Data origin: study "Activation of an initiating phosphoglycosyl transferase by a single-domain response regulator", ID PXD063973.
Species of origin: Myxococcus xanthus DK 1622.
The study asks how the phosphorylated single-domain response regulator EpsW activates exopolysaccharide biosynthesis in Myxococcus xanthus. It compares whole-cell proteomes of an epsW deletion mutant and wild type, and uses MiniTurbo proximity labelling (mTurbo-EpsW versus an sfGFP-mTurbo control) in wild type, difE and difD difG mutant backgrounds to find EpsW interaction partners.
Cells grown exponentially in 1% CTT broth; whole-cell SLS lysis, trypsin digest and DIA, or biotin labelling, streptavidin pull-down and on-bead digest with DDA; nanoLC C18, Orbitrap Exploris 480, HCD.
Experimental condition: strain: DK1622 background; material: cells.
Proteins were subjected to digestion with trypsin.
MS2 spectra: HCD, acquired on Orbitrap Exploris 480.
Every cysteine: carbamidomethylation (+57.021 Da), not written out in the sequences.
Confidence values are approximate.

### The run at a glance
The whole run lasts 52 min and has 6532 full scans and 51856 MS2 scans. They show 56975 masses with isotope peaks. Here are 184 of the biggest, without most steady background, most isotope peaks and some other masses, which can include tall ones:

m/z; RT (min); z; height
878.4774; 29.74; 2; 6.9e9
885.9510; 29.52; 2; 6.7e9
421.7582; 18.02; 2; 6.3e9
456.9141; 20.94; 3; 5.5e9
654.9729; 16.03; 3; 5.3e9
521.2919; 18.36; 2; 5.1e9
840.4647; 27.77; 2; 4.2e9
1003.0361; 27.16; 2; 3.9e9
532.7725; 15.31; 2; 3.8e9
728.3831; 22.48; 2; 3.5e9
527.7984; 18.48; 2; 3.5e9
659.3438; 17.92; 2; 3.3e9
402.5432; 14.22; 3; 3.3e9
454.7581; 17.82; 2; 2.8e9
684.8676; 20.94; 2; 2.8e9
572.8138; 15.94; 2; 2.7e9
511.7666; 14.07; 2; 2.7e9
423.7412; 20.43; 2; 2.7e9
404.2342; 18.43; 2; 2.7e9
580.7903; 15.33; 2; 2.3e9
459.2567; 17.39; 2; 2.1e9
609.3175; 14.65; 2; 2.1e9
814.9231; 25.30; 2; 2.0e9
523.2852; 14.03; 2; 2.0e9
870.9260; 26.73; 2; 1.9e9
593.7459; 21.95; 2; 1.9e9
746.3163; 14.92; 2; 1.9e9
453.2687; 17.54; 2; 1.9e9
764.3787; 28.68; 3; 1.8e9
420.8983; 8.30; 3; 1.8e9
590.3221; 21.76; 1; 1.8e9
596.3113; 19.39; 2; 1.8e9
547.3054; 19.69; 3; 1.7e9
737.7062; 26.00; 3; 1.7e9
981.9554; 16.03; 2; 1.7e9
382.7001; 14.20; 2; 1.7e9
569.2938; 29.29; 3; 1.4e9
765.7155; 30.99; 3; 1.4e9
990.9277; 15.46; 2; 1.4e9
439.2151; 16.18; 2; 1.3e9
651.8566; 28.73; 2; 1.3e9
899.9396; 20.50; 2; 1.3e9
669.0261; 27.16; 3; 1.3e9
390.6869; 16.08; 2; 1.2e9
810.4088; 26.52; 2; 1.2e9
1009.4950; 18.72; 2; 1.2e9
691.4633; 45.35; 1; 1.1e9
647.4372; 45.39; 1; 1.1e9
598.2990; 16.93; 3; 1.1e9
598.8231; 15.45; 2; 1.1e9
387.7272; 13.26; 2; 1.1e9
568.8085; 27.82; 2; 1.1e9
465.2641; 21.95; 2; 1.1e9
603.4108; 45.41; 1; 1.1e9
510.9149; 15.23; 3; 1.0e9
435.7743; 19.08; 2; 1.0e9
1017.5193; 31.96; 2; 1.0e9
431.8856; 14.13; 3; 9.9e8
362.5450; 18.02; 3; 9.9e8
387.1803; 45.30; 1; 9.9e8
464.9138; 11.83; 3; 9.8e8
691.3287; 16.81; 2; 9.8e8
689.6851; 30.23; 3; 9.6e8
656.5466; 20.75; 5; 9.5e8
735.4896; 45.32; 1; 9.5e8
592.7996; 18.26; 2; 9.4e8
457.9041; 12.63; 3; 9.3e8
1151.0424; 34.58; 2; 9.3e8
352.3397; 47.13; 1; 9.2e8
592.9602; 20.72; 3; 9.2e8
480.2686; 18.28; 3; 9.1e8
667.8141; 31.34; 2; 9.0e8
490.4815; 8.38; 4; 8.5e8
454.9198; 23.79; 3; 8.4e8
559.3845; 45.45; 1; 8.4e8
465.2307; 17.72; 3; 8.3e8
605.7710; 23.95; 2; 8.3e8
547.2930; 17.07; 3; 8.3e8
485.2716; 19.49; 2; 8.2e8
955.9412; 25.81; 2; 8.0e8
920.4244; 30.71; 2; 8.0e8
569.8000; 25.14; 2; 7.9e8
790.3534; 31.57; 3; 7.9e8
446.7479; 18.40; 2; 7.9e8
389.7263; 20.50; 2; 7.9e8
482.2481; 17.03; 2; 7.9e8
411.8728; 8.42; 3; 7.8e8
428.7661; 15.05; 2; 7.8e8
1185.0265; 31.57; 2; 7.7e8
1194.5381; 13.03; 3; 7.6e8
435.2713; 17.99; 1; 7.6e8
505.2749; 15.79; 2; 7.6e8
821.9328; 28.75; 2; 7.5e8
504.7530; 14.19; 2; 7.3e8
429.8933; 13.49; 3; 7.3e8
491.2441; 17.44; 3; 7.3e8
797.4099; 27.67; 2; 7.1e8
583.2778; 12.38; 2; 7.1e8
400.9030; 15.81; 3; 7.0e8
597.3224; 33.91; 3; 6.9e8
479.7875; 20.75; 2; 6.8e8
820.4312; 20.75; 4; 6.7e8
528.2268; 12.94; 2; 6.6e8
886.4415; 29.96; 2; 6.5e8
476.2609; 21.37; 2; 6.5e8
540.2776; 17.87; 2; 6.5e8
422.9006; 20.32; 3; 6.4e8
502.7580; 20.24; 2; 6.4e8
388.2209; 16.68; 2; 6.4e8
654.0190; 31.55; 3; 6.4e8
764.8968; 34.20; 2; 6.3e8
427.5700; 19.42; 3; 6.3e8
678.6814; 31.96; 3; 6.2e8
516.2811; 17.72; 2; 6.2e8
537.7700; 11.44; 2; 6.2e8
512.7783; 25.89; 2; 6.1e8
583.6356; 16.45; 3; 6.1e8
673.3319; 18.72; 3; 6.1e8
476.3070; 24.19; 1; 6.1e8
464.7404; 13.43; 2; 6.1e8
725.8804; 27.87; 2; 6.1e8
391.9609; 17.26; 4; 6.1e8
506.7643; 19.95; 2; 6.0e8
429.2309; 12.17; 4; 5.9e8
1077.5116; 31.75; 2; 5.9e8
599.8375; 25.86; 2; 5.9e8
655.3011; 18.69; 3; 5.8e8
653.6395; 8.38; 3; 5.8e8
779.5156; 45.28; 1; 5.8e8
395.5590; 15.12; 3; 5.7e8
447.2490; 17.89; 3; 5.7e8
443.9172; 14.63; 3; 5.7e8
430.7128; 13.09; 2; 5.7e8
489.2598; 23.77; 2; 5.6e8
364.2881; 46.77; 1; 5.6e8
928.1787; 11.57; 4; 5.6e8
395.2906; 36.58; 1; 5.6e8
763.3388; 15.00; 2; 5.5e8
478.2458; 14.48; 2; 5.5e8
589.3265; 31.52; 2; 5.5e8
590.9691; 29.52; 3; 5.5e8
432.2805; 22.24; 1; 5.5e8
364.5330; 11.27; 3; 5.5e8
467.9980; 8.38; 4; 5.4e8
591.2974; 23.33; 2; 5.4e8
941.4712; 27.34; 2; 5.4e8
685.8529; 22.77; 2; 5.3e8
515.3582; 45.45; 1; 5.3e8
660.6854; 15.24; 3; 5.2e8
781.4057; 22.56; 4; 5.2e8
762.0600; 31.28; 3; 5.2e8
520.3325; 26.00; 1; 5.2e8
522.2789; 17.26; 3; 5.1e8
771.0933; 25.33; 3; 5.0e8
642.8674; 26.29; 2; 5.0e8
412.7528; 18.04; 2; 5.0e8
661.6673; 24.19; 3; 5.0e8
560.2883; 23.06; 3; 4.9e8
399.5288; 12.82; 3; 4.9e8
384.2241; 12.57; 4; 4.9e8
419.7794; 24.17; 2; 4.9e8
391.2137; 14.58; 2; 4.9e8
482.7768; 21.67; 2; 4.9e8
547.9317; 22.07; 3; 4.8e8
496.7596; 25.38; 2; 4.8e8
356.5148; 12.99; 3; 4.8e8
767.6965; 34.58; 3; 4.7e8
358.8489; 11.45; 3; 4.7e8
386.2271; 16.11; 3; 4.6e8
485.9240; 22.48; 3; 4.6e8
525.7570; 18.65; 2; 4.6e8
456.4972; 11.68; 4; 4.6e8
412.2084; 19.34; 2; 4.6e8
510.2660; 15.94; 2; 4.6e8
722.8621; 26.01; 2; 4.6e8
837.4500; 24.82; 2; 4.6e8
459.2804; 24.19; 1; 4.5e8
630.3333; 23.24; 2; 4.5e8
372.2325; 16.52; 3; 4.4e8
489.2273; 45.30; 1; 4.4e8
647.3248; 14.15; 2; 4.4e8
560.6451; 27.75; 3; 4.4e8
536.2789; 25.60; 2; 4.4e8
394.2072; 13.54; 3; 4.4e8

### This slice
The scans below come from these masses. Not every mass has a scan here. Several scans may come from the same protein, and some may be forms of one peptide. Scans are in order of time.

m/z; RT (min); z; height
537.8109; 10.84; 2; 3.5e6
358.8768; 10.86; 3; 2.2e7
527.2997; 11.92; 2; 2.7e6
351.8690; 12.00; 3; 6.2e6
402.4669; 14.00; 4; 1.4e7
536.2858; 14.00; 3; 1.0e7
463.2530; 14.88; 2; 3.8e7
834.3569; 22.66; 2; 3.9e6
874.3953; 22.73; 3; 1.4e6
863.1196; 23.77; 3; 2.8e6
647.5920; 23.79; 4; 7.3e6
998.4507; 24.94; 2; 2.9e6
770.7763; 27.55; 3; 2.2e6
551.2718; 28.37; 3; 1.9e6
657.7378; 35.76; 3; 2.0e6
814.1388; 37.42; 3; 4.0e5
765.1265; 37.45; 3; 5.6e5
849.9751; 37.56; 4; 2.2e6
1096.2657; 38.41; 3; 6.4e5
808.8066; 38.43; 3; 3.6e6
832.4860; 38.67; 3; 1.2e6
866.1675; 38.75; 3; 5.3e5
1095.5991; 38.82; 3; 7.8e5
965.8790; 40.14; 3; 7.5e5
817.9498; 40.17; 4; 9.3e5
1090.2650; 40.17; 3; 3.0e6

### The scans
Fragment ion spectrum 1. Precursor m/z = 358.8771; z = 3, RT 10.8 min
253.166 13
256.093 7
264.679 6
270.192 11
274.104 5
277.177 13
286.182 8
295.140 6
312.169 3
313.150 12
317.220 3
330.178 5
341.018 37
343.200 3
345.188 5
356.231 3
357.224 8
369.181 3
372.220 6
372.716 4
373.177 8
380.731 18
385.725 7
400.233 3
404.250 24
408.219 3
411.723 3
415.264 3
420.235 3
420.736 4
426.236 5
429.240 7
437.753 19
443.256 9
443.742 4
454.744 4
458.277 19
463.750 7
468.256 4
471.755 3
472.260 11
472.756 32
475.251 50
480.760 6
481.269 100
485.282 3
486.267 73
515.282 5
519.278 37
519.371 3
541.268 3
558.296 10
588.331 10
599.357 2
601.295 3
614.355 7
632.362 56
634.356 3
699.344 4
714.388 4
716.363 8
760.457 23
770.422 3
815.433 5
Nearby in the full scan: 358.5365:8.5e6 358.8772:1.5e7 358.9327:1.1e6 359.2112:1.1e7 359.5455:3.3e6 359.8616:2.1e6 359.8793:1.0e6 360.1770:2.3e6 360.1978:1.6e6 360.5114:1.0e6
Assignments: y3 +AVK at 317.220 | y4 +S at 404.250 | y5 +D at 519.278 | y6 +I at 632.362 | y7 +K at 760.457 | y7 2+ at 380.731 | y8 2+ +N at 437.753 | y9 2+ +S at 481.269 | y6-H2O at 614.355 | y7-NH3 2+ at 372.220 | y8-NH3 2+ at 429.240 | y9-H2O 2+ at 472.260 | y9-NH3 2+ at 472.756 | b4-NH3 at 426.236 | int DSA-H2O at 256.093 | int DSA at 274.104 | int SNK-H2O at 312.169 | int SNK at 330.178 | int NKI at 356.231
Proposed peptides:
- LSNKIDSAVK, probability 0.99
Source protein: Lon protease 2 (lon2, P36774)
Looks chimeric with: LRSEIDNVK, 3+, precursor 358.54. Ions: b2 at 270.192 | b3 at 357.224 | y4 at 475.251 | b4 at 486.267 | y5 at 588.331

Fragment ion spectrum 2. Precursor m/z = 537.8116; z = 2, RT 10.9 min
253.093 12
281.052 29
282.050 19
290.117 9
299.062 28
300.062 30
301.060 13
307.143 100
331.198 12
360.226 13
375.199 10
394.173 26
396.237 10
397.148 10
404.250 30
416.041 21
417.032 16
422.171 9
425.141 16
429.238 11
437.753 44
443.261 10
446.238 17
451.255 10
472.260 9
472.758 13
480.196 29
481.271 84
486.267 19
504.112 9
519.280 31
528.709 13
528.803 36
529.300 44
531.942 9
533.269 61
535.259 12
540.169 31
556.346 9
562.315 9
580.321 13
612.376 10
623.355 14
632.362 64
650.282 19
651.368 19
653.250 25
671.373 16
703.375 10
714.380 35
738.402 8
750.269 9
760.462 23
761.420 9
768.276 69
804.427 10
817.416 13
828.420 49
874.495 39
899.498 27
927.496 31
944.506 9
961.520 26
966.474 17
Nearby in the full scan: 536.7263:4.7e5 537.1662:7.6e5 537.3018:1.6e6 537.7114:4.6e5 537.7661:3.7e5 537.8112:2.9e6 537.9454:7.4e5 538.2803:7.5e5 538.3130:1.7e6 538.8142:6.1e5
Same neutral mass as scan 1, in a different charge state and at about the same time. Recurring here: scan 1's y4, y5, y6, y7, y8 2+ and y9 2+.
Assignments: y4 at 404.250 | y5 +D at 519.280 | y6 +I at 632.362 | y7 +K at 760.462 | y8 +N at 874.495 | y8 2+ at 437.753 | y9 2+ +S at 481.271 | b4 at 443.261 | b5 +I at 556.346 | b6 +D at 671.373 | y8-NH3 2+ at 429.238 | y9-NH3 at 944.506 | y9-H2O 2+ at 472.260 | y9-NH3 2+ at 472.758 | parent-H2O 2+ at 528.803 | parent-NH3 2+ at 529.300
Proposed peptides:
- LSNKIDSAVK, probability 0.99
Source protein: Lon protease 2 (lon2, P36774)
Looks chimeric with: ARPAPSASGGGGLSAAER, 3+, precursor 537.95. Ions: y3 at 375.199 | b4 at 396.237 | y4 at 446.238 | y5 at 533.269 | b6 at 580.321 | y7 at 703.375 | y9 at 817.416 | b12 at 966.474

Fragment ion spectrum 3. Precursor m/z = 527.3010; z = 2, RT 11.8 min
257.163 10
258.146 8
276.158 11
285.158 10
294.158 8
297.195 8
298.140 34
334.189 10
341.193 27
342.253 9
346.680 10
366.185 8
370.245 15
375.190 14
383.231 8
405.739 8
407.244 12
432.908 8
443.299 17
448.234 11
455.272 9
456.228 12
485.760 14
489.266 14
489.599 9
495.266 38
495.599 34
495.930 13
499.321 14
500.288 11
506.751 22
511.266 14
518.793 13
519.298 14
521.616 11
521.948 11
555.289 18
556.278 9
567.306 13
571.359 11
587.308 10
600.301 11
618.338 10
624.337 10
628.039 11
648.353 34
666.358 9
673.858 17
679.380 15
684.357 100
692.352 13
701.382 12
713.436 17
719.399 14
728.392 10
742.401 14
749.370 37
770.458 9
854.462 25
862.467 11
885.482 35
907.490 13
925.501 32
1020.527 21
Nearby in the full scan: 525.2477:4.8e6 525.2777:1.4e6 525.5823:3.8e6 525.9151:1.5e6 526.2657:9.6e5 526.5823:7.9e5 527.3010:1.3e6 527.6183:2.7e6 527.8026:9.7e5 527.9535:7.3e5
Assignments: y2 +EK at 276.158 | y5 +PDV at 587.308 | y5 2+ at 294.158 | y6 +P at 684.357 | y8 +GL at 854.462 | y9 +A at 925.501 | b3 +KAG at 257.163 | b4 +L at 370.245 | b7 +PPD at 679.380 | b9 +VE at 907.490 | y2-H2O at 258.146 | y6-H2O at 666.358 | a4 at 342.253 | parent-NH3 2+ at 518.793 | parent-NH3 2+ isotope at 519.298
Proposed peptides:
- KAGLPPDVEK, probability 0.99
Source protein: Lon protease 2 (lon2, P36774)

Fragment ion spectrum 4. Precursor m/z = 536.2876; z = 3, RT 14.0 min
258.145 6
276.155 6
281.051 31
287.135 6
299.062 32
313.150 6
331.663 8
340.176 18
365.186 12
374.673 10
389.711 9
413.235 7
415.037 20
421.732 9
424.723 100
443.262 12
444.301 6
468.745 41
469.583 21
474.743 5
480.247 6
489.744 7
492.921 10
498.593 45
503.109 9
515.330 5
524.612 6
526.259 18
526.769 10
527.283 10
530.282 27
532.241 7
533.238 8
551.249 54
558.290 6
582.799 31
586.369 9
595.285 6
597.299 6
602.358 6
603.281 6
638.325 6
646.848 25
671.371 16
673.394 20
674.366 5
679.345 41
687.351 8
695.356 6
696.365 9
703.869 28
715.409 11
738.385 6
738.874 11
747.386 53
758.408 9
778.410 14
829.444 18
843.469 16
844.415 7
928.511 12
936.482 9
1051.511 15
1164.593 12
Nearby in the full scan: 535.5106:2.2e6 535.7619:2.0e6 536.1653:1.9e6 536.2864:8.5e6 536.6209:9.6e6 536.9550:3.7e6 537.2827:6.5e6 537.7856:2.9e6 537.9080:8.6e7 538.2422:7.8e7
Compared with scan 1, this peptide measures about 532.23 Da heavier. Moved by the same mass, divided by the ion's charge: that scan's y4 to 936.482 (y9 here), y5 to 1051.511 (y10 here), y6 to 1164.593 (y11 here), y7 2+ to 646.848 (y12 2+ here), y8 2+ to 703.869 (y13 2+ here).
Assignments: y3 +MSK at 365.186 | y5 +GE at 551.249 | y6 +K at 679.345 | y6 2+ at 340.176 | y7 +V at 778.410 | y7 2+ at 389.711 | y9 +SA at 936.482 | y9 2+ at 468.745 | y10 +D at 1051.511 | y10 2+ at 526.259 | y11 +I at 1164.593 | y11 2+ at 582.799 | y12 2+ +K at 646.848 | y13 2+ +N at 703.869 | y13 3+ at 469.583 | y14 2+ +S at 747.386 | y14 3+ at 498.593 | b4 at 443.262 | b6 +ID at 671.371 | b7 +S at 758.408 | b8 +A at 829.444 | b9 +V at 928.511 | y5-H2O at 533.238 | y6-NH3 2+ at 331.663 | y13-NH3 2+ at 695.356 | y14-H2O 2+ at 738.385 | y14-NH3 2+ at 738.874 | parent-H2O 3+ at 530.282 | int SAV at 258.145
Proposed peptides:
- LSNKIDSAVKGEMSK, probability 0.99
Source protein: Lon protease 2 (lon2, P36774)
Looks chimeric with: TEQEAAGVLR, 2+, precursor 537.29. Ions: y5 at 515.330 | y6 at 586.369 | y7 at 715.409 | y8 at 843.469

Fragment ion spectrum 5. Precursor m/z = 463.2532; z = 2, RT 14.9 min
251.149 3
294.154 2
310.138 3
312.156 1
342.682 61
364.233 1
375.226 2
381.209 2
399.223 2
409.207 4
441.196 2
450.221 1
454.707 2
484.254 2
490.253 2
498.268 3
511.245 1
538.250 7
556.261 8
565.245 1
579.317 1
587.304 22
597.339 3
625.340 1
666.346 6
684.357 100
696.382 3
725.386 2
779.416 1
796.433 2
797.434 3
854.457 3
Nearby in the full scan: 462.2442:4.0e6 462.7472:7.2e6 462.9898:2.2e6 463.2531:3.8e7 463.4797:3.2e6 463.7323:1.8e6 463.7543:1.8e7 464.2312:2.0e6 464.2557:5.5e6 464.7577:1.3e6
Compared with scan 3, the neutral mass is about 128.10 Da lighter. Recurring here: scan 3's y5, y5 2+, y6 and y8.
Assignments: y3 +VEK at 375.226 | y4 +D at 490.253 | y5 +P at 587.304 | y5 2+ at 294.154 | y6 +P at 684.357 | y6 2+ at 342.682 | y7 +L at 797.434 | y7 2+ at 399.223 | y8 +G at 854.457 | y6-H2O at 666.346 | y7-H2O at 779.416 | int PPD at 310.138 | int PDV at 312.156 | int PPDV at 409.207 | int PDVE at 441.196 | int PPDVE at 538.250
Proposed peptides:
- AGLPPDVEK, probability 0.99
Source protein: Lon protease 2 (lon2, P36774)

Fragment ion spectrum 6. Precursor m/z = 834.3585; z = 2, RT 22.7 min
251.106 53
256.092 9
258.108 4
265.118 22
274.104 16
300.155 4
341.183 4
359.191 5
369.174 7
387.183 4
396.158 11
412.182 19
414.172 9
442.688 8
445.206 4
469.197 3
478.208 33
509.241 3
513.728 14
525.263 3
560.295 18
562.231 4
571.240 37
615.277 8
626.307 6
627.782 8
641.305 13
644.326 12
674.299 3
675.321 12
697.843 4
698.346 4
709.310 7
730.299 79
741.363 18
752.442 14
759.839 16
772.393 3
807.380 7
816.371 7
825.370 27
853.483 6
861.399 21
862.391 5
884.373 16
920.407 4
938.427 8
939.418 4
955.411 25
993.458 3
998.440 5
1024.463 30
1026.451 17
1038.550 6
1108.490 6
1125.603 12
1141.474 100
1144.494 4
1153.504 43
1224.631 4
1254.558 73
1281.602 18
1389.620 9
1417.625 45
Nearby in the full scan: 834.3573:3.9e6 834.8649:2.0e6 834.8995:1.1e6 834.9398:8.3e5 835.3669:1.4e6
Assignments: y2 +TM at 251.106 | y3 +Y at 414.172 | y9 at 938.427 | b5 at 615.277 | b6 +D at 730.299 | b8 +PG at 884.373 | b8 2+ at 442.688 | b9 +A at 955.411 | b9 2+ at 478.208 | b10 +A at 1026.451 | b10 2+ at 513.728 | b11 +D at 1141.474 | b11 2+ at 571.240 | b12 +L at 1254.558 | b12 2+ at 627.782 | b13 +Y at 1417.625 | b13 2+ at 709.310 | b14 2+ +T at 759.839 | y3-H2O at 396.158 | y4-H2O at 509.241 | y9-H2O at 920.407 | b11-H2O 2+ at 562.231 | a13 at 1389.620 | int AAD at 258.108 | int YT at 265.118 | int ADL at 300.155 | int PGAAD at 412.182 | int PGAADL at 525.263
Proposed peptides:
- RAEEEDPGAADLYTM, probability 0.90
Source protein: Lon protease 2 (lon2, P36774)

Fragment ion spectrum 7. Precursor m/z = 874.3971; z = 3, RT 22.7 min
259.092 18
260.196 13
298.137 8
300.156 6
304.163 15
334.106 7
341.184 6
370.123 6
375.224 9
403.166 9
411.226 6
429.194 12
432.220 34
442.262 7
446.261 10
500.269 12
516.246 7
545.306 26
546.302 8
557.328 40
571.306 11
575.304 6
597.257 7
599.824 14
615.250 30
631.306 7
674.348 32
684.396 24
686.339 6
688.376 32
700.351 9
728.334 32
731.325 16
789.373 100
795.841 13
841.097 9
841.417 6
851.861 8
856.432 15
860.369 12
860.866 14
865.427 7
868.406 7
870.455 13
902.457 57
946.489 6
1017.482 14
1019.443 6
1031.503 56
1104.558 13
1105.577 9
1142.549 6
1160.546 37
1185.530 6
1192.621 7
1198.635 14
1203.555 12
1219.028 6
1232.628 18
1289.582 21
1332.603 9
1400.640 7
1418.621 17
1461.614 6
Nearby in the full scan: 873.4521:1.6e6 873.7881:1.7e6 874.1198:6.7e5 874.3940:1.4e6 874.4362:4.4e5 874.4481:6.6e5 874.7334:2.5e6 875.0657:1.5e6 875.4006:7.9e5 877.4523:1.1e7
Assignments: y2 +ER at 304.163 | y3 +Q at 432.220 | y4 +L at 545.306 | y5 +E at 674.348 | y6 +D at 789.373 | y7 +L at 902.457 | y8 +E at 1031.503 | y8 2+ at 516.246 | y9 +E at 1160.546 | y10 +E at 1289.582 | y11 +E at 1418.621 | y20 2+ at 1219.028 | b4 at 442.262 | b5 +E at 571.306 | b6 +L at 684.396 | b8 +GE at 870.455 | b9 +M(ox) at 1017.482 | b11 +GE at 1203.555 | b12 +E at 1332.603 | b13 +E at 1461.614 | b13 2+ at 731.325 | b14 2+ +E at 795.841 | b15 2+ +E at 860.369 | y9-H2O at 1142.549 | y11-H2O at 1400.640 | b11-H2O at 1185.530 | b15-NH3 2+ at 851.861 | parent-H2O 3+ at 868.406 | int EE at 259.092 | int ELG at 300.156 | int GEM(ox) at 334.106 | int EELG at 429.194 | int IKEE at 500.269 | b15 2+ isotope at 860.866
Proposed peptides:
- AIKEELGEM(ox)GEEEEELDELQER, probability 0.99
Source protein: Lon protease 2 (lon2, P36774)

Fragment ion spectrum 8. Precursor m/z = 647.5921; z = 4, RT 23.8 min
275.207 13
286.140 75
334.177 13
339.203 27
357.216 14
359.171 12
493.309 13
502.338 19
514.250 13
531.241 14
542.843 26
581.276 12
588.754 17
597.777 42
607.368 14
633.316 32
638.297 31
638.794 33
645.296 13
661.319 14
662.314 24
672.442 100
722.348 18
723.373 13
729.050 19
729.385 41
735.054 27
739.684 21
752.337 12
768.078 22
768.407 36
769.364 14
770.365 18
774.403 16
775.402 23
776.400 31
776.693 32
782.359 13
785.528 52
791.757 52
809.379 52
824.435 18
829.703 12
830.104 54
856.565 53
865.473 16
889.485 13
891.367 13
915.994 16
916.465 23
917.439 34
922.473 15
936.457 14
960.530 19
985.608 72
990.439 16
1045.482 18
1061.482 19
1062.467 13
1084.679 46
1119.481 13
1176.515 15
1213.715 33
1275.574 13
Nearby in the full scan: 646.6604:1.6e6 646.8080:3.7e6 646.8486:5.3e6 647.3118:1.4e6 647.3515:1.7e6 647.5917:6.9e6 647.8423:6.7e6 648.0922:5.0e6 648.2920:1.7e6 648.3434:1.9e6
Assignments: y2 +KK at 275.207 | y4 +NL at 502.338 | y6 +GI at 672.442 | y7 +L at 785.528 | y8 +A at 856.565 | y9 +E at 985.608 | y9 2+ at 493.309 | y10 +V at 1084.679 | y10 2+ at 542.843 | y11 +E at 1213.715 | y11 2+ at 607.368 | y16 2+ at 865.473 | y17 2+ +T at 915.994 | y20 3+ +EDK at 735.054 | y21 3+ +V at 768.078 | y22 3+ +A at 791.757 | y23 3+ +D at 830.104 | b3 +VDA at 286.140 | b5 +VE at 514.250 | b11 2+ at 581.276 | b12 +N at 1275.574 | b12 2+ at 638.297 | b14 2+ +VE at 752.337 | b12 2+ isotope at 638.794 | y21 3+ isotope at 768.407
Proposed peptides:
- VDAVEDKTSSENVEVEALGINLKK, probability 0.99
Source protein: Lon protease 2 (lon2, P36774)

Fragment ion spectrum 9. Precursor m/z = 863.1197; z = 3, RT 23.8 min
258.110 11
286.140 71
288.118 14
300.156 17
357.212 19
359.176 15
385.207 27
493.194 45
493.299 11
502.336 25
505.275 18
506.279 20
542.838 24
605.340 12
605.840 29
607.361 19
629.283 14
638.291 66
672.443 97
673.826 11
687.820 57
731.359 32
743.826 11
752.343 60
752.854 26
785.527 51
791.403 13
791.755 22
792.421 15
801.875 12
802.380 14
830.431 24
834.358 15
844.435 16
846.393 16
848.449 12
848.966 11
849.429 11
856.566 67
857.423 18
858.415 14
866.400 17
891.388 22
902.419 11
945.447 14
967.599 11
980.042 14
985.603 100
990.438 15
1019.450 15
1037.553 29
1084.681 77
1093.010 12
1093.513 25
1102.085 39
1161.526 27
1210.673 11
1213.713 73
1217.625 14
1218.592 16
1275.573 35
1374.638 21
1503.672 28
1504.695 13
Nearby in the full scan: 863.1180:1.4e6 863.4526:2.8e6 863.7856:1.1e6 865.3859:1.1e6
Same neutral mass as scan 8, at another charge and at about the same time. Shared peaks include that scan's y8, y9, y9 2+, y10, y10 2+, y11, y11 2+ and y22 3+.
Assignments: y4 at 502.336 | y6 +GI at 672.443 | y7 +L at 785.527 | y8 +A at 856.566 | y9 +E at 985.603 | y9 2+ at 493.299 | y10 +V at 1084.681 | y10 2+ at 542.838 | y11 +E at 1213.713 | y11 2+ at 607.361 | y18 2+ at 980.042 | y19 2+ +D at 1037.553 | y20 2+ +E at 1102.085 | y22 3+ +AV at 791.755 | b3 +VDA at 286.140 | b4 +V at 385.207 | b6 +ED at 629.283 | b8 +KT at 858.415 | b9 +S at 945.447 | b11 +SE at 1161.526 | b12 +N at 1275.573 | b12 2+ at 638.291 | b13 +V at 1374.638 | b13 2+ at 687.820 | b14 +E at 1503.672 | b14 2+ at 752.343 | b15 2+ +V at 801.875 | b16 2+ +E at 866.400 | y9-H2O at 967.599 | b14-NH3 2+ at 743.826 | a4 at 357.212 | int AVE at 300.156 | b15 2+ isotope at 802.380
Proposed peptides:
- VDAVEDKTSSENVEVEALGINLKK, probability 0.99
Source protein: Lon protease 2 (lon2, P36774)

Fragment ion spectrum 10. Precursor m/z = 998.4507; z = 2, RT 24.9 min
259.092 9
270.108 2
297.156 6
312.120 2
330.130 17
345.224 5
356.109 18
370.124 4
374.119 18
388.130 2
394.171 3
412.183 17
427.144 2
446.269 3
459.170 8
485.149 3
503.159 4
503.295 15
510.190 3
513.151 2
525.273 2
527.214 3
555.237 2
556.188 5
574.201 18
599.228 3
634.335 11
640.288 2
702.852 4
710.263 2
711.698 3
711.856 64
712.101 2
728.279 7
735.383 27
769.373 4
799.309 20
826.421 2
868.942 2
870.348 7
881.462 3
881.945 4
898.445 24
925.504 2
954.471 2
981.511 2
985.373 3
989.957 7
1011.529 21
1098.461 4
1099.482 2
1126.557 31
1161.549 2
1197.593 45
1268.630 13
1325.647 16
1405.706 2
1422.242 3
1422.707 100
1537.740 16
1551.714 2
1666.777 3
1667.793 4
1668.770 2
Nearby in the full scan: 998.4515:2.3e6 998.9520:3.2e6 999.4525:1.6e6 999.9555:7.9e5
Assignments: y3 +VAR at 345.224 | y4 +T at 446.269 | y5 +G at 503.295 | y6 +M at 634.335 | y7 +T at 735.383 | y8 +Y at 898.445 | y9 +L at 1011.529 | y10 +D at 1126.557 | y11 +A at 1197.593 | y12 +A at 1268.630 | y13 +G at 1325.647 | y14 +P at 1422.707 | y14 2+ at 711.856 | y15 +D at 1537.740 | y15 2+ at 769.373 | y16 +E at 1666.777 | b3 +AEE at 330.130 | b4 +E at 459.170 | b5 +D at 574.201 | b7 +PG at 728.279 | b8 +A at 799.309 | b9 +A at 870.348 | b10 +D at 985.373 | b11 +L at 1098.461 | y14-H2O 2+ at 702.852 | b3-H2O at 312.120 | b5-H2O at 556.188 | b7-H2O at 710.263 | int EE at 259.092 | int DPG at 270.108 | int PGAA at 297.156 | int EED-H2O at 356.109 | int EED at 374.119 | int PGAAD at 412.183 | int EEED at 503.159 | y16 isotope at 1667.793
Proposed peptides:
- AEEEDPGAADLYTMGTVAR, probability 0.99
Source protein: Lon protease 2 (lon2, P36774)

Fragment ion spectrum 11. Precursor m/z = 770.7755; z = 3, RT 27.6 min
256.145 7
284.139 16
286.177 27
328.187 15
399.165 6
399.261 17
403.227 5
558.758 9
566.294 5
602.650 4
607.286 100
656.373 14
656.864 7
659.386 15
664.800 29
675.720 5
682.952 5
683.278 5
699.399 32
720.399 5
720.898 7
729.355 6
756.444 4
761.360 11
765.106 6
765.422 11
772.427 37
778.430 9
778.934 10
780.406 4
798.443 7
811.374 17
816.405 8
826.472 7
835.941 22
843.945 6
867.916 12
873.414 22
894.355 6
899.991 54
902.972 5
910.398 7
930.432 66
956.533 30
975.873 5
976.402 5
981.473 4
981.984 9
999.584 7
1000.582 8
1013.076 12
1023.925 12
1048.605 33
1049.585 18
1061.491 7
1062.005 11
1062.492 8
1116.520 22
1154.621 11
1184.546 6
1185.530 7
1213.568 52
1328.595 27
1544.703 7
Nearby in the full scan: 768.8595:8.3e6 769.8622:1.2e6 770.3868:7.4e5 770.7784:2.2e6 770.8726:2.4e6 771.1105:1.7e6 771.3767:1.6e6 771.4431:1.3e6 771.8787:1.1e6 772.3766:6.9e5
Assignments: y6 at 659.386 | y9 +QVI at 999.584 | y14 2+ at 778.430 | y15 2+ +D at 835.941 | y16 2+ +K at 899.991 | y17 2+ +I at 956.533 | y18 2+ +L at 1013.076 | y18 3+ at 675.720 | y19 2+ +A at 1048.605 | y19 3+ at 699.399 | b3 +TIA at 286.177 | b4 +L at 399.261 | b12 2+ at 656.373 | b13 2+ +Q at 720.399 | b15 2+ +VI at 826.472 | parent-NH3 3+ at 765.106 | b13 2+ isotope at 720.898 | y14 2+ isotope at 778.934 | y9 isotope at 1000.582
Proposed peptides:
- TIALIKDAVRDDQVIGVVTQR, probability 0.90
Source protein: Lon protease 2 (lon2, P36774)
Looks chimeric with: VIDPWGGSYYVER, 2+, precursor 770.88. Ions: b3 at 328.187 | y3 at 403.227 | y4 at 566.294 | y5 at 729.355 | y7 at 873.414 | y8 at 930.432 | y10 at 1213.568 | y11 at 1328.595

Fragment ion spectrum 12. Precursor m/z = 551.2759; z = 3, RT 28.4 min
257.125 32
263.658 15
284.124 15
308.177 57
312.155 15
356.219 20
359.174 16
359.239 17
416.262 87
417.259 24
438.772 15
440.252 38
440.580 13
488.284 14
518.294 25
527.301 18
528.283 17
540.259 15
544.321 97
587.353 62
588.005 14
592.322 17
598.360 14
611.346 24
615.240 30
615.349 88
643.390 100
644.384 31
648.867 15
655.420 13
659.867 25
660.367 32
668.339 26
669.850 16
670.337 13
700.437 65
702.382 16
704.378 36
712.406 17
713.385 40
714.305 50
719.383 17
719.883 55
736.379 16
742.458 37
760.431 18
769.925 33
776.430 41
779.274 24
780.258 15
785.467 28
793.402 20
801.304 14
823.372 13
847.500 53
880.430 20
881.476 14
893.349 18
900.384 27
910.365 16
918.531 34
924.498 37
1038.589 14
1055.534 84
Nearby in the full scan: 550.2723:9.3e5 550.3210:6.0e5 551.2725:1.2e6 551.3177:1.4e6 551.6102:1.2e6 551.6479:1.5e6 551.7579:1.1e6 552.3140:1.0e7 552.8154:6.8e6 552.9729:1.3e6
Assignments: y3 +LAR at 359.239 | y4 +G at 416.262 | y5 +Q at 544.321 | y6 +V at 643.390 | y7 +V at 742.458 | b8 at 910.365 | b7-H2O at 779.274 | b7-NH3 at 780.258
Proposed peptides:
- MGEDNYSLVVQGLAR, probability 0.90
Source protein: Lon protease 2 (lon2, P36774)
Looks chimeric with: LLELKPDDLPTLER, 3+, precursor 551.31. Ions: b3 at 356.219 | y4 at 518.294 | y5 at 615.349 | y9 at 1055.534

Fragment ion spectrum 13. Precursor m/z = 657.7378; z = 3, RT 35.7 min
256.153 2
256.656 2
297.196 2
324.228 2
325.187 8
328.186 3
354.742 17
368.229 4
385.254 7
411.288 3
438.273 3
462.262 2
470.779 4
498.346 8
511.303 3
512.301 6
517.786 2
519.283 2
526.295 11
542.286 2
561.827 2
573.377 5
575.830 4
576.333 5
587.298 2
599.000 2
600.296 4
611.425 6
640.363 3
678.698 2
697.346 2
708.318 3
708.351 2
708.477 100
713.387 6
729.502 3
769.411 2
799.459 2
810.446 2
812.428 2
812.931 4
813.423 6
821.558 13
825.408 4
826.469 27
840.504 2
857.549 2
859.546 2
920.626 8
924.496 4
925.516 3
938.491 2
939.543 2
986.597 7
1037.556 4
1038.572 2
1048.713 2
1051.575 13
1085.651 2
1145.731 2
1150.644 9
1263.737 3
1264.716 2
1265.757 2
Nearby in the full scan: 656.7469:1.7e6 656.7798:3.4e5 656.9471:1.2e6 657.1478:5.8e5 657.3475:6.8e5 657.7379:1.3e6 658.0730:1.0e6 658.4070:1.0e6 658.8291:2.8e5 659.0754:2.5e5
Assignments: y3 +PLR at 385.254 | y4 +L at 498.346 | y5 +I at 611.425 | y6 +P at 708.477 | y6 2+ at 354.742 | y7 +L at 821.558 | y7 2+ at 411.288 | y8 +V at 920.626 | y10 +PQ at 1145.731 | y10 2+ at 573.377 | b6 at 713.387 | b7 +I at 826.469 | b8 2+ +P at 462.262 | b9 +Q at 1051.575 | b9 2+ at 526.295 | b10 +V at 1150.644 | b10 2+ at 575.830 | b11 +L at 1263.737 | y3-NH3 at 368.229 | b9-NH3 2+ at 517.786 | int LPI at 324.228 | int PQV at 325.187 | int IPQV at 438.273 | b10 2+ isotope at 576.333
Proposed peptides:
- LINKEDIPQVLPILPLR, probability 0.99
Source protein: Lon protease 2 (lon2, P36774)

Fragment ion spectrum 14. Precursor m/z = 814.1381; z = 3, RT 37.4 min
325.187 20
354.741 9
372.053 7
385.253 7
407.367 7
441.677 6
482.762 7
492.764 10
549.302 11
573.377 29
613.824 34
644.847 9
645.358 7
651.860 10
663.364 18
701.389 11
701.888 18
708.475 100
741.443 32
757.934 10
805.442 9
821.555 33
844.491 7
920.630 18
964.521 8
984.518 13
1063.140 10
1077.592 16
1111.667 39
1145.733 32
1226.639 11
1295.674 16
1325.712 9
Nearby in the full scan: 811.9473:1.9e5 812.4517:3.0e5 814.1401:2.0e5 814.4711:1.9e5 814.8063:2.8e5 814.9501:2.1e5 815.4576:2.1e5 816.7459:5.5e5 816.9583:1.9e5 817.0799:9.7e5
Against scan 13, the neutral mass is about 469.20 Da heavier. Shared peaks include scan 13's y3, y6, y6 2+, y7, y8, y10 and y10 2+. Shifted by that mass: scan 13's b7 to 1295.674 (b12 here).
Assignments: y3 +PLR at 385.253 | y6 +PIL at 708.475 | y6 2+ at 354.741 | y7 +L at 821.555 | y8 +V at 920.630 | y10 +PQ at 1145.733 | y10 2+ at 573.377 | y19 2+ at 1063.140 | y20 2+ +P at 1111.667 | y20 3+ at 741.443 | b12 at 1295.674 | int PQV at 325.187
Proposed peptides:
- M(ox)APPGLINKEDIPQVLPILPLR, probability 0.90
Source protein: Lon protease 2 (lon2, P36774)

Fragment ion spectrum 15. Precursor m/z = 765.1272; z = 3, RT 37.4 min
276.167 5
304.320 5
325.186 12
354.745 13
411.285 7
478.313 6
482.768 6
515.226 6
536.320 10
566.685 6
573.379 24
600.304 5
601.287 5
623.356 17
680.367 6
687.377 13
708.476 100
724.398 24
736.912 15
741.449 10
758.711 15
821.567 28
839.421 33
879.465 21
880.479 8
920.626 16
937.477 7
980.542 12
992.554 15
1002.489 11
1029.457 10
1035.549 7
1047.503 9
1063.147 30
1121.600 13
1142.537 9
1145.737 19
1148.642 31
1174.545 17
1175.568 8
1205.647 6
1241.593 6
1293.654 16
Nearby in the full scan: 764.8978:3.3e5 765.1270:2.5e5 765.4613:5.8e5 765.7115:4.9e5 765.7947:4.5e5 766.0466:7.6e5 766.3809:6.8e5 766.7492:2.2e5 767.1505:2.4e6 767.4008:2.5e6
Compared with scan 13, the neutral mass is about 322.17 Da heavier. Recurring here: that scan's y6, y6 2+, y7, y7 2+, y8, y10 and y10 2+. Shifted by that mass, divided by the ion's charge: that scan's b6 to 1035.549 (b10 here), b7 to 1148.642 (b11 here), b8 2+ to 623.356 (b12 2+ here), b9 2+ to 687.377 (b13 2+ here), b10 2+ to 736.912 (b14 2+ here).
Assignments: y6 at 708.476 | y6 2+ at 354.745 | y7 +L at 821.567 | y7 2+ at 411.285 | y8 +V at 920.626 | y10 +PQ at 1145.737 | y10 2+ at 573.379 | y19 2+ at 1063.147 | y20 3+ +P at 741.449 | b10 at 1035.549 | b11 +I at 1148.642 | b12 2+ +P at 623.356 | b13 2+ +Q at 687.377 | b14 2+ +V at 736.912 | int PQV at 325.186
Proposed peptides:
- APPGLINKEDIPQVLPILPLR, probability 0.90
Source protein: Lon protease 2 (lon2, P36774)

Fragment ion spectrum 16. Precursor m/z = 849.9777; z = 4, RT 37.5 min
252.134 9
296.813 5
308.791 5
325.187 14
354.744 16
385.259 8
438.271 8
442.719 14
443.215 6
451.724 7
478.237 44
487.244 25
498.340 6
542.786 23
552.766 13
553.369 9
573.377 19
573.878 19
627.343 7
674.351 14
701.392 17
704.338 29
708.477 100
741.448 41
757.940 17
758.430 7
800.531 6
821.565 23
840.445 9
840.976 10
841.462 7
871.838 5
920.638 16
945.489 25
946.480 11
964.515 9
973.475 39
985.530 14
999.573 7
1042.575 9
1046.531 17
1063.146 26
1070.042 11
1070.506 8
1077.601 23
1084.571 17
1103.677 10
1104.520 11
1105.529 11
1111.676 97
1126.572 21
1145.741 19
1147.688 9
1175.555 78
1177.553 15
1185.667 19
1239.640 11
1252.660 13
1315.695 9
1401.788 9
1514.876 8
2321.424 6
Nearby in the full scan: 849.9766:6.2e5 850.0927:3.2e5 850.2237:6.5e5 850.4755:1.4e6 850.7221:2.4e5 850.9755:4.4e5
Against scan 15, the neutral mass is about 1103.52 Da heavier. The peaks in common include scan 15's y6, y6 2+, y7, y8, y10, y10 2+, y19 2+ and y20 3+.
Assignments: y3 +PLR at 385.259 | y4 +L at 498.340 | y6 +PI at 708.477 | y6 2+ at 354.744 | y7 +L at 821.565 | y8 +V at 920.638 | y10 +PQ at 1145.741 | y10 2+ at 573.377 | y19 2+ at 1063.146 | y20 2+ +P at 1111.676 | y20 3+ at 741.448 | b8 at 704.338 | b10 2+ +PT at 451.724 | b11 +A at 973.475 | b11 2+ at 487.244 | b12 +M at 1104.520 | b12 2+ at 552.766 | b13 +A at 1175.555 | b22 2+ at 1070.042 | b23 2+ +I at 1126.572 | b10-H2O 2+ at 442.719 | b10-NH3 2+ at 443.215 | b11-H2O 2+ at 478.237 | a11 at 945.489 | int PPG at 252.134 | int PQV at 325.187 | int IPQV at 438.271 | y10 2+ isotope at 573.878 | b12 isotope at 1105.529
Proposed peptides:
- KGSAASAMPTAMAPPGLINKEDIPQVLPILPLR, probability 0.90
Source protein: Lon protease 2 (lon2, P36774)

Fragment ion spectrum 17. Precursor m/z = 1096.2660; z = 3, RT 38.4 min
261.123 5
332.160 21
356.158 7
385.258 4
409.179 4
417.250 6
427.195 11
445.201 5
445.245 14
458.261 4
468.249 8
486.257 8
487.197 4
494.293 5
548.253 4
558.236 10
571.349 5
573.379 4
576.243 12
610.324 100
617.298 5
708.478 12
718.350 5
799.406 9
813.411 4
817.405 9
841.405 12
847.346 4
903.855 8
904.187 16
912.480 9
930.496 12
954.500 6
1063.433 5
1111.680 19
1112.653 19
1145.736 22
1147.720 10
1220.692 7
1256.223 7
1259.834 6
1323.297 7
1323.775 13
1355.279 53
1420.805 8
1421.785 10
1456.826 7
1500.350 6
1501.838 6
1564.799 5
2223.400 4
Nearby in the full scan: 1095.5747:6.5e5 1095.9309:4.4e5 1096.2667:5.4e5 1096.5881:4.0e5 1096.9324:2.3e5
Assignments: y3 +PLR at 385.258 | y6 +PIL at 708.478 | y10 at 1145.736 | y10 2+ at 573.379 | y20 2+ at 1111.680 | y22 2+ +M(ox)A at 1220.692 | y23 2+ +A at 1256.223 | y25 2+ +PT at 1355.279 | y26 2+ +M at 1420.805 | b6 at 445.201 | b7 +M at 576.243 | b12 at 1063.433 | b5-H2O at 356.158 | b6-H2O at 427.195 | b7-H2O at 558.236 | a7 at 548.253 | int KEDI at 486.257
Proposed peptides:
- GSAASAMPTAM(ox)APPGLINKEDIPQVLPILPLR picked at isotope +2, probability 0.90
Source protein: Lon protease 2 (lon2, P36774)

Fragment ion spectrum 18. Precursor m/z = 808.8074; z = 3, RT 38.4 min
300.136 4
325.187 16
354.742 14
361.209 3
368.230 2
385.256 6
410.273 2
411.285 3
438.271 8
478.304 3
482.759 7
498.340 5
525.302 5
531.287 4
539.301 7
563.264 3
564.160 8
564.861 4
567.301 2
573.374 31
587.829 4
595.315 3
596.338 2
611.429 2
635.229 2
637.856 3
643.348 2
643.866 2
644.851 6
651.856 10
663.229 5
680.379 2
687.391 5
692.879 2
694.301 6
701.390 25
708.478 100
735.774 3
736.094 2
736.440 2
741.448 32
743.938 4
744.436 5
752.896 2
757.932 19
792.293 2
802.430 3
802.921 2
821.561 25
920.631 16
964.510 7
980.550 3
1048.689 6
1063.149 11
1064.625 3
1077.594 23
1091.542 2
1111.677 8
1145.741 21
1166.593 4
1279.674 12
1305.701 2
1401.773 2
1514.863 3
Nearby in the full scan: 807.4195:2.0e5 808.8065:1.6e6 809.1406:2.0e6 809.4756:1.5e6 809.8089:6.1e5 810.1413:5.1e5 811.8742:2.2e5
Compared with scan 14, the neutral mass is about 15.99 Da lighter. Shared peaks include that scan's y6 2+, y7, y8, y10, y10 2+, y19 2+, y20 2+ and y20 3+. Shifted by that mass: scan 14's b12 to 1279.674.
Assignments: y3 +PLR at 385.256 | y4 +L at 498.340 | y5 +I at 611.429 | y6 +P at 708.478 | y6 2+ at 354.742 | y7 +L at 821.561 | y7 2+ at 411.285 | y8 +V at 920.631 | y9 +Q at 1048.689 | y10 +P at 1145.741 | y10 2+ at 573.374 | y19 2+ at 1063.149 | y20 2+ +P at 1111.677 | y20 3+ at 741.448 | b3 +MAP at 300.136 | b6 +PGL at 567.301 | b7 +I at 680.379 | b11 at 1166.593 | b12 +I at 1279.674 | b14 2+ +PQ at 752.896 | b15 2+ +V at 802.430 | y3-NH3 at 368.230 | y10-NH3 2+ at 564.861 | a6 at 539.301 | int PQV at 325.187 | int IPQV at 438.271 | int PPGLI at 478.304
Proposed peptides:
- MAPPGLINKEDIPQVLPILPLR, probability 0.99
Source protein: Lon protease 2 (lon2, P36774)

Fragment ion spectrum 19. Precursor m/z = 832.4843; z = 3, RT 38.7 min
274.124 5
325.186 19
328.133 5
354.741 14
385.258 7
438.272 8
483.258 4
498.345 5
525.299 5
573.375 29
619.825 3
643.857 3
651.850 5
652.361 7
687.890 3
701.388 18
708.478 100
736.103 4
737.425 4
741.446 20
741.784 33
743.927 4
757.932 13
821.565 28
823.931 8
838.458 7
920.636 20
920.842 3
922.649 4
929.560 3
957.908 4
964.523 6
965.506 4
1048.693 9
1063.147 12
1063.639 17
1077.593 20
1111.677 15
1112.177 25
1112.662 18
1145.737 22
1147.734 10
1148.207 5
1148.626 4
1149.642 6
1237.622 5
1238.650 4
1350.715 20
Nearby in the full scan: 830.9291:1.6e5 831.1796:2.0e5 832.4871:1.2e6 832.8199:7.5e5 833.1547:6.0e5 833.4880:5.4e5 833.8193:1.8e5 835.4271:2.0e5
Relative to scan 18, the neutral mass is about 71.03 Da heavier. Shared peaks include scan 18's y7, y8, y9, y10, y10 2+, y19 2+, y20 2+ and y20 3+. Shifted by that mass: scan 18's b11 to 1237.622 (b12 here), b12 to 1350.715 (b13 here).
Assignments: y3 +PLR at 385.258 | y4 +L at 498.345 | y6 +PI at 708.478 | y6 2+ at 354.741 | y7 +L at 821.565 | y8 +V at 920.636 | y9 +Q at 1048.693 | y10 +P at 1145.737 | y10 2+ at 573.375 | y16 2+ at 929.560 | y19 2+ +PGL at 1063.147 | y20 2+ +P at 1111.677 | y20 3+ at 741.446 | b3 +AMA at 274.124 | b12 at 1237.622 | b13 +I at 1350.715 | int PQV at 325.186 | int IPQV at 438.272 | y20 3+ isotope at 741.784 | y19 2+ isotope at 1063.639 | y20 2+ isotope at 1112.177
Proposed peptides:
- AMAPPGLINKEDIPQVLPILPLR, probability 0.99
Source protein: Lon protease 2 (lon2, P36774)

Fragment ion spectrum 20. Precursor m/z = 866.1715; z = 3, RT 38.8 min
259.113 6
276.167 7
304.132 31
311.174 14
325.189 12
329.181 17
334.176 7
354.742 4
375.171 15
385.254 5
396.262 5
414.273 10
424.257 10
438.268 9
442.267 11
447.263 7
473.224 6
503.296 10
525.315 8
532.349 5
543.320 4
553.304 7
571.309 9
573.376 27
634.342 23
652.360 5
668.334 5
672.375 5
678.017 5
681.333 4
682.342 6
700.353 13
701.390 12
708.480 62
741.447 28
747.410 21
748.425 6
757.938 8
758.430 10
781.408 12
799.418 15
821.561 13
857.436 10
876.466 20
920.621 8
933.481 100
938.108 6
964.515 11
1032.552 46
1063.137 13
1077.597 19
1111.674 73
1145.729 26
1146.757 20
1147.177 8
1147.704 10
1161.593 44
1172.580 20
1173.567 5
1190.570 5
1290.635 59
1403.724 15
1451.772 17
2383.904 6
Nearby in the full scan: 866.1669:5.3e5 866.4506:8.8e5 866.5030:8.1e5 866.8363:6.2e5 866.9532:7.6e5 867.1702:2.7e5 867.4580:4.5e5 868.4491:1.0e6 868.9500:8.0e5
Relative to scan 19, the neutral mass is about 101.06 Da heavier. Recurring here: that scan's y6, y6 2+, y7, y8, y10, y10 2+, y19 2+ and y20 2+. Shifted by that mass: that scan's b13 to 1451.772 (b14 here).
Assignments: y3 +PLR at 385.254 | y6 +PIL at 708.480 | y6 2+ at 354.742 | y7 +L at 821.561 | y8 +V at 920.621 | y10 +PQ at 1145.729 | y10 2+ at 573.376 | y19 2+ at 1063.137 | y20 2+ +P at 1111.674 | y21 2+ +A at 1147.177 | b3 +TAM at 304.132 | b4 +A at 375.171 | b14 at 1451.772 | b11-NH3 at 1077.597 | int PQV at 325.189 | int IPQV at 438.268
Proposed peptides:
- TAMAPPGLINKEDIPQVLPILPLR, probability 0.90
Source protein: Lon protease 2 (lon2, P36774)

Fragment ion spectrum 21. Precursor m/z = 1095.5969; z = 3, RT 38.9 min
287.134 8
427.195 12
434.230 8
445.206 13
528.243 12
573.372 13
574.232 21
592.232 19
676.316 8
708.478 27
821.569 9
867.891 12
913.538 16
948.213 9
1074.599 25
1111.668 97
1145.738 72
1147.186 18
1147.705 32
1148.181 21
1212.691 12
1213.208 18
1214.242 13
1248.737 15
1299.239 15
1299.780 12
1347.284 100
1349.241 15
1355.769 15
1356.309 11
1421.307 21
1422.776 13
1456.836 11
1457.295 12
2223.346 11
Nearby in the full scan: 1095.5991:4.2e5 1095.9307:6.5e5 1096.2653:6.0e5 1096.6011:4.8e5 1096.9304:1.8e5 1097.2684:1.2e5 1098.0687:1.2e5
Against scan 14, this peptide measures about 844.38 Da heavier. Shared peaks include that scan's y6, y7, y10, y10 2+ and y20 2+.
Assignments: y6 at 708.478 | y7 +L at 821.569 | y10 +PQV at 1145.738 | y10 2+ at 573.372 | y20 2+ at 1111.668 | y21 2+ +A at 1147.186 | y22 2+ +M at 1212.691 | y25 2+ +PTA at 1347.284 | b4 at 287.134 | b6 +SA at 445.206 | b7 +M(ox) at 592.232 | b6-H2O at 427.195 | b7-CH4SO at 528.243 | b7-H2O at 574.232
Proposed peptides:
- GSAASAM(ox)PTAMAPPGLINKEDIPQVLPILPLR, probability 0.90
Source protein: Lon protease 2 (lon2, P36774)

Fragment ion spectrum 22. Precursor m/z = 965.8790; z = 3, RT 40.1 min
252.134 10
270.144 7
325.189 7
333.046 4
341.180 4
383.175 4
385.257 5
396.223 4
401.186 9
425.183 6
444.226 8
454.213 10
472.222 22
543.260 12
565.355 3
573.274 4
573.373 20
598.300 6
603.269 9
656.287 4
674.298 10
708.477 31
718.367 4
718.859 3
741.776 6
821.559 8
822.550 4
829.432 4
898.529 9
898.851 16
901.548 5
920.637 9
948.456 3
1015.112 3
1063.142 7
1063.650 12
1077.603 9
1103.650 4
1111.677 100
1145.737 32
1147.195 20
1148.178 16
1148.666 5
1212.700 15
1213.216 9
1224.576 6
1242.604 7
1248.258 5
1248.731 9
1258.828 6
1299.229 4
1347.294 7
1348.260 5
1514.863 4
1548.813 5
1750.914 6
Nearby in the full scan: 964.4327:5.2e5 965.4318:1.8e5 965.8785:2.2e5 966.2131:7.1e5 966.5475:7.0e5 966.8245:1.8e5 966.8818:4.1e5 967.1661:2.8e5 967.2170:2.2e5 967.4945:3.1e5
Compared with scan 20, the neutral mass is about 299.12 Da heavier. Shared peaks include that scan's y6, y7, y8, y10, y10 2+, y19 2+, y20 2+ and y21 2+. Moved by the same mass: that scan's b3 to 603.269 (b6 here), b4 to 674.298 (b7 here), b14 to 1750.914 (b17 here).
Assignments: y3 +PLR at 385.257 | y6 +PIL at 708.477 | y7 +L at 821.559 | y8 +V at 920.637 | y10 +PQ at 1145.737 | y10 2+ at 573.373 | y11 +I at 1258.828 | y19 2+ at 1063.142 | y20 2+ +P at 1111.677 | y21 2+ +A at 1147.195 | y22 2+ +M at 1212.700 | y25 2+ +PTA at 1347.294 | b4 at 401.186 | b5 +A at 472.222 | b6 +M at 603.269 | b7 +A at 674.298 | b17 at 1750.914 | b4-H2O at 383.175 | b5-H2O at 454.213 | b7-H2O at 656.287 | a5 at 444.226 | int PPG at 252.134 | int PTA at 270.144 | int PQV at 325.189 | y19 2+ isotope at 1063.650
Proposed peptides:
- AMPTAMAPPGLINKEDIPQVLPILPLR, probability 0.90
Source protein: Lon protease 2 (lon2, P36774)

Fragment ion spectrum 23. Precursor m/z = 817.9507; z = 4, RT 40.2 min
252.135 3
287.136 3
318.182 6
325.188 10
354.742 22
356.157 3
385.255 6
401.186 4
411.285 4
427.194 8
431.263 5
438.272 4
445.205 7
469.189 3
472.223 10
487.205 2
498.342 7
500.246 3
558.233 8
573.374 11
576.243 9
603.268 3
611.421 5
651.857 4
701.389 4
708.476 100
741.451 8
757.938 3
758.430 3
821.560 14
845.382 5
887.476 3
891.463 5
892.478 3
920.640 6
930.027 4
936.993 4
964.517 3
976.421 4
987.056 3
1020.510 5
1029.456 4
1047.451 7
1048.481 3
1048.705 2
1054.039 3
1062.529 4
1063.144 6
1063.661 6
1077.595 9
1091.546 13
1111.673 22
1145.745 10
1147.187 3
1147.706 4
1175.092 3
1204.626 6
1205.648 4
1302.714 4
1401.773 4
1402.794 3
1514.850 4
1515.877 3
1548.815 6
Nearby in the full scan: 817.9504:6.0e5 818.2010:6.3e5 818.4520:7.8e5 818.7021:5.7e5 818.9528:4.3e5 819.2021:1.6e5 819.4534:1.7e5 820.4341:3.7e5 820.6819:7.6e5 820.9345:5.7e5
Against scan 21, this peptide measures about 16.00 Da lighter. Shared peaks include that scan's b4, b6, y6, y7, y10, y10 2+, y20 2+ and y21 2+. Shifted by that mass: scan 21's b7 to 576.243.
Assignments: y3 +PLR at 385.255 | y4 +L at 498.342 | y5 +I at 611.421 | y6 +P at 708.476 | y6 2+ at 354.742 | y7 +L at 821.560 | y7 2+ at 411.285 | y8 +V at 920.640 | y10 +PQ at 1145.745 | y10 2+ at 573.374 | y19 2+ at 1063.144 | y20 2+ +P at 1111.673 | y20 3+ at 741.451 | y21 2+ +A at 1147.187 | b4 at 287.136 | b6 +SA at 445.205 | b7 +M at 576.243 | b10 +PTA at 845.382 | b11 +M at 976.421 | b12 +A at 1047.451 | b22 2+ at 1062.529 | b24 2+ +PQ at 1175.092 | b5-H2O at 356.157 | b6-H2O at 427.194 | b7-H2O at 558.233 | b12-H2O at 1029.456 | int PPG at 252.135 | int PQV at 325.188 | int AMPT at 401.186 | int IPQV at 438.272 | int PTAMA at 472.223
Proposed peptides:
- GSAASAMPTAMAPPGLINKEDIPQVLPILPLR, probability 0.90
Source protein: Lon protease 2 (lon2, P36774)

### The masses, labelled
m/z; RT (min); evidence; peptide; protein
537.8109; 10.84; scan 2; LSNKIDSAVK; lon2
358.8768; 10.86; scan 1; LSNKIDSAVK; lon2
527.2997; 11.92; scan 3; KAGLPPDVEK; lon2
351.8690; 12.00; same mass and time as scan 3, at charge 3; KAGLPPDVEK; lon2
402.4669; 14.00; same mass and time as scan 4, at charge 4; LSNKIDSAVKGEMSK; lon2
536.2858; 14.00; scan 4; LSNKIDSAVKGEMSK; lon2
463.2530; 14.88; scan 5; AGLPPDVEK; lon2
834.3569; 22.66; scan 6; RAEEEDPGAADLYTM; lon2
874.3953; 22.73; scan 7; AIKEELGEM(ox)GEEEEELDELQER; lon2
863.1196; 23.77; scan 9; VDAVEDKTSSENVEVEALGINLKK; lon2
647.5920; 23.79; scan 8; VDAVEDKTSSENVEVEALGINLKK; lon2
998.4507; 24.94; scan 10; AEEEDPGAADLYTMGTVAR; lon2
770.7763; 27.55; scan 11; TIALIKDAVRDDQVIGVVTQR; lon2
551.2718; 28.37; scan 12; MGEDNYSLVVQGLAR; lon2
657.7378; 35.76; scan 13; LINKEDIPQVLPILPLR; lon2
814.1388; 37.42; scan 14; M(ox)APPGLINKEDIPQVLPILPLR; lon2
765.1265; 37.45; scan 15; APPGLINKEDIPQVLPILPLR; lon2
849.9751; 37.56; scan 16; KGSAASAMPTAMAPPGLINKEDIPQVLPILPLR; lon2
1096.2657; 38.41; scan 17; GSAASAMPTAM(ox)APPGLINKEDIPQVLPILPLR picked at isotope +2; lon2
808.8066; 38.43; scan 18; MAPPGLINKEDIPQVLPILPLR; lon2
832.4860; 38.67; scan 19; AMAPPGLINKEDIPQVLPILPLR; lon2
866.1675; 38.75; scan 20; TAMAPPGLINKEDIPQVLPILPLR; lon2
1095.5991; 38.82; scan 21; GSAASAM(ox)PTAMAPPGLINKEDIPQVLPILPLR; lon2
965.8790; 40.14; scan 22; AMPTAMAPPGLINKEDIPQVLPILPLR; lon2
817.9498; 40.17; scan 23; GSAASAMPTAMAPPGLINKEDIPQVLPILPLR; lon2
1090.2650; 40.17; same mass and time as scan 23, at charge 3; GSAASAMPTAMAPPGLINKEDIPQVLPILPLR; lon2

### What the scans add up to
- Scans 1, 2, 3, 4, 5, 6, 7, 8, 9, 10, 11, 12, 13, 14, 15, 16, 17, 18, 19, 20, 21, 22 and 23: 18 peptides of Lon protease 2 (lon2, P36774). These scans cover residues 7-39, 58-98, 105-119, 136-159, 232-246, 259-280 and 283-292 of its 827 residues.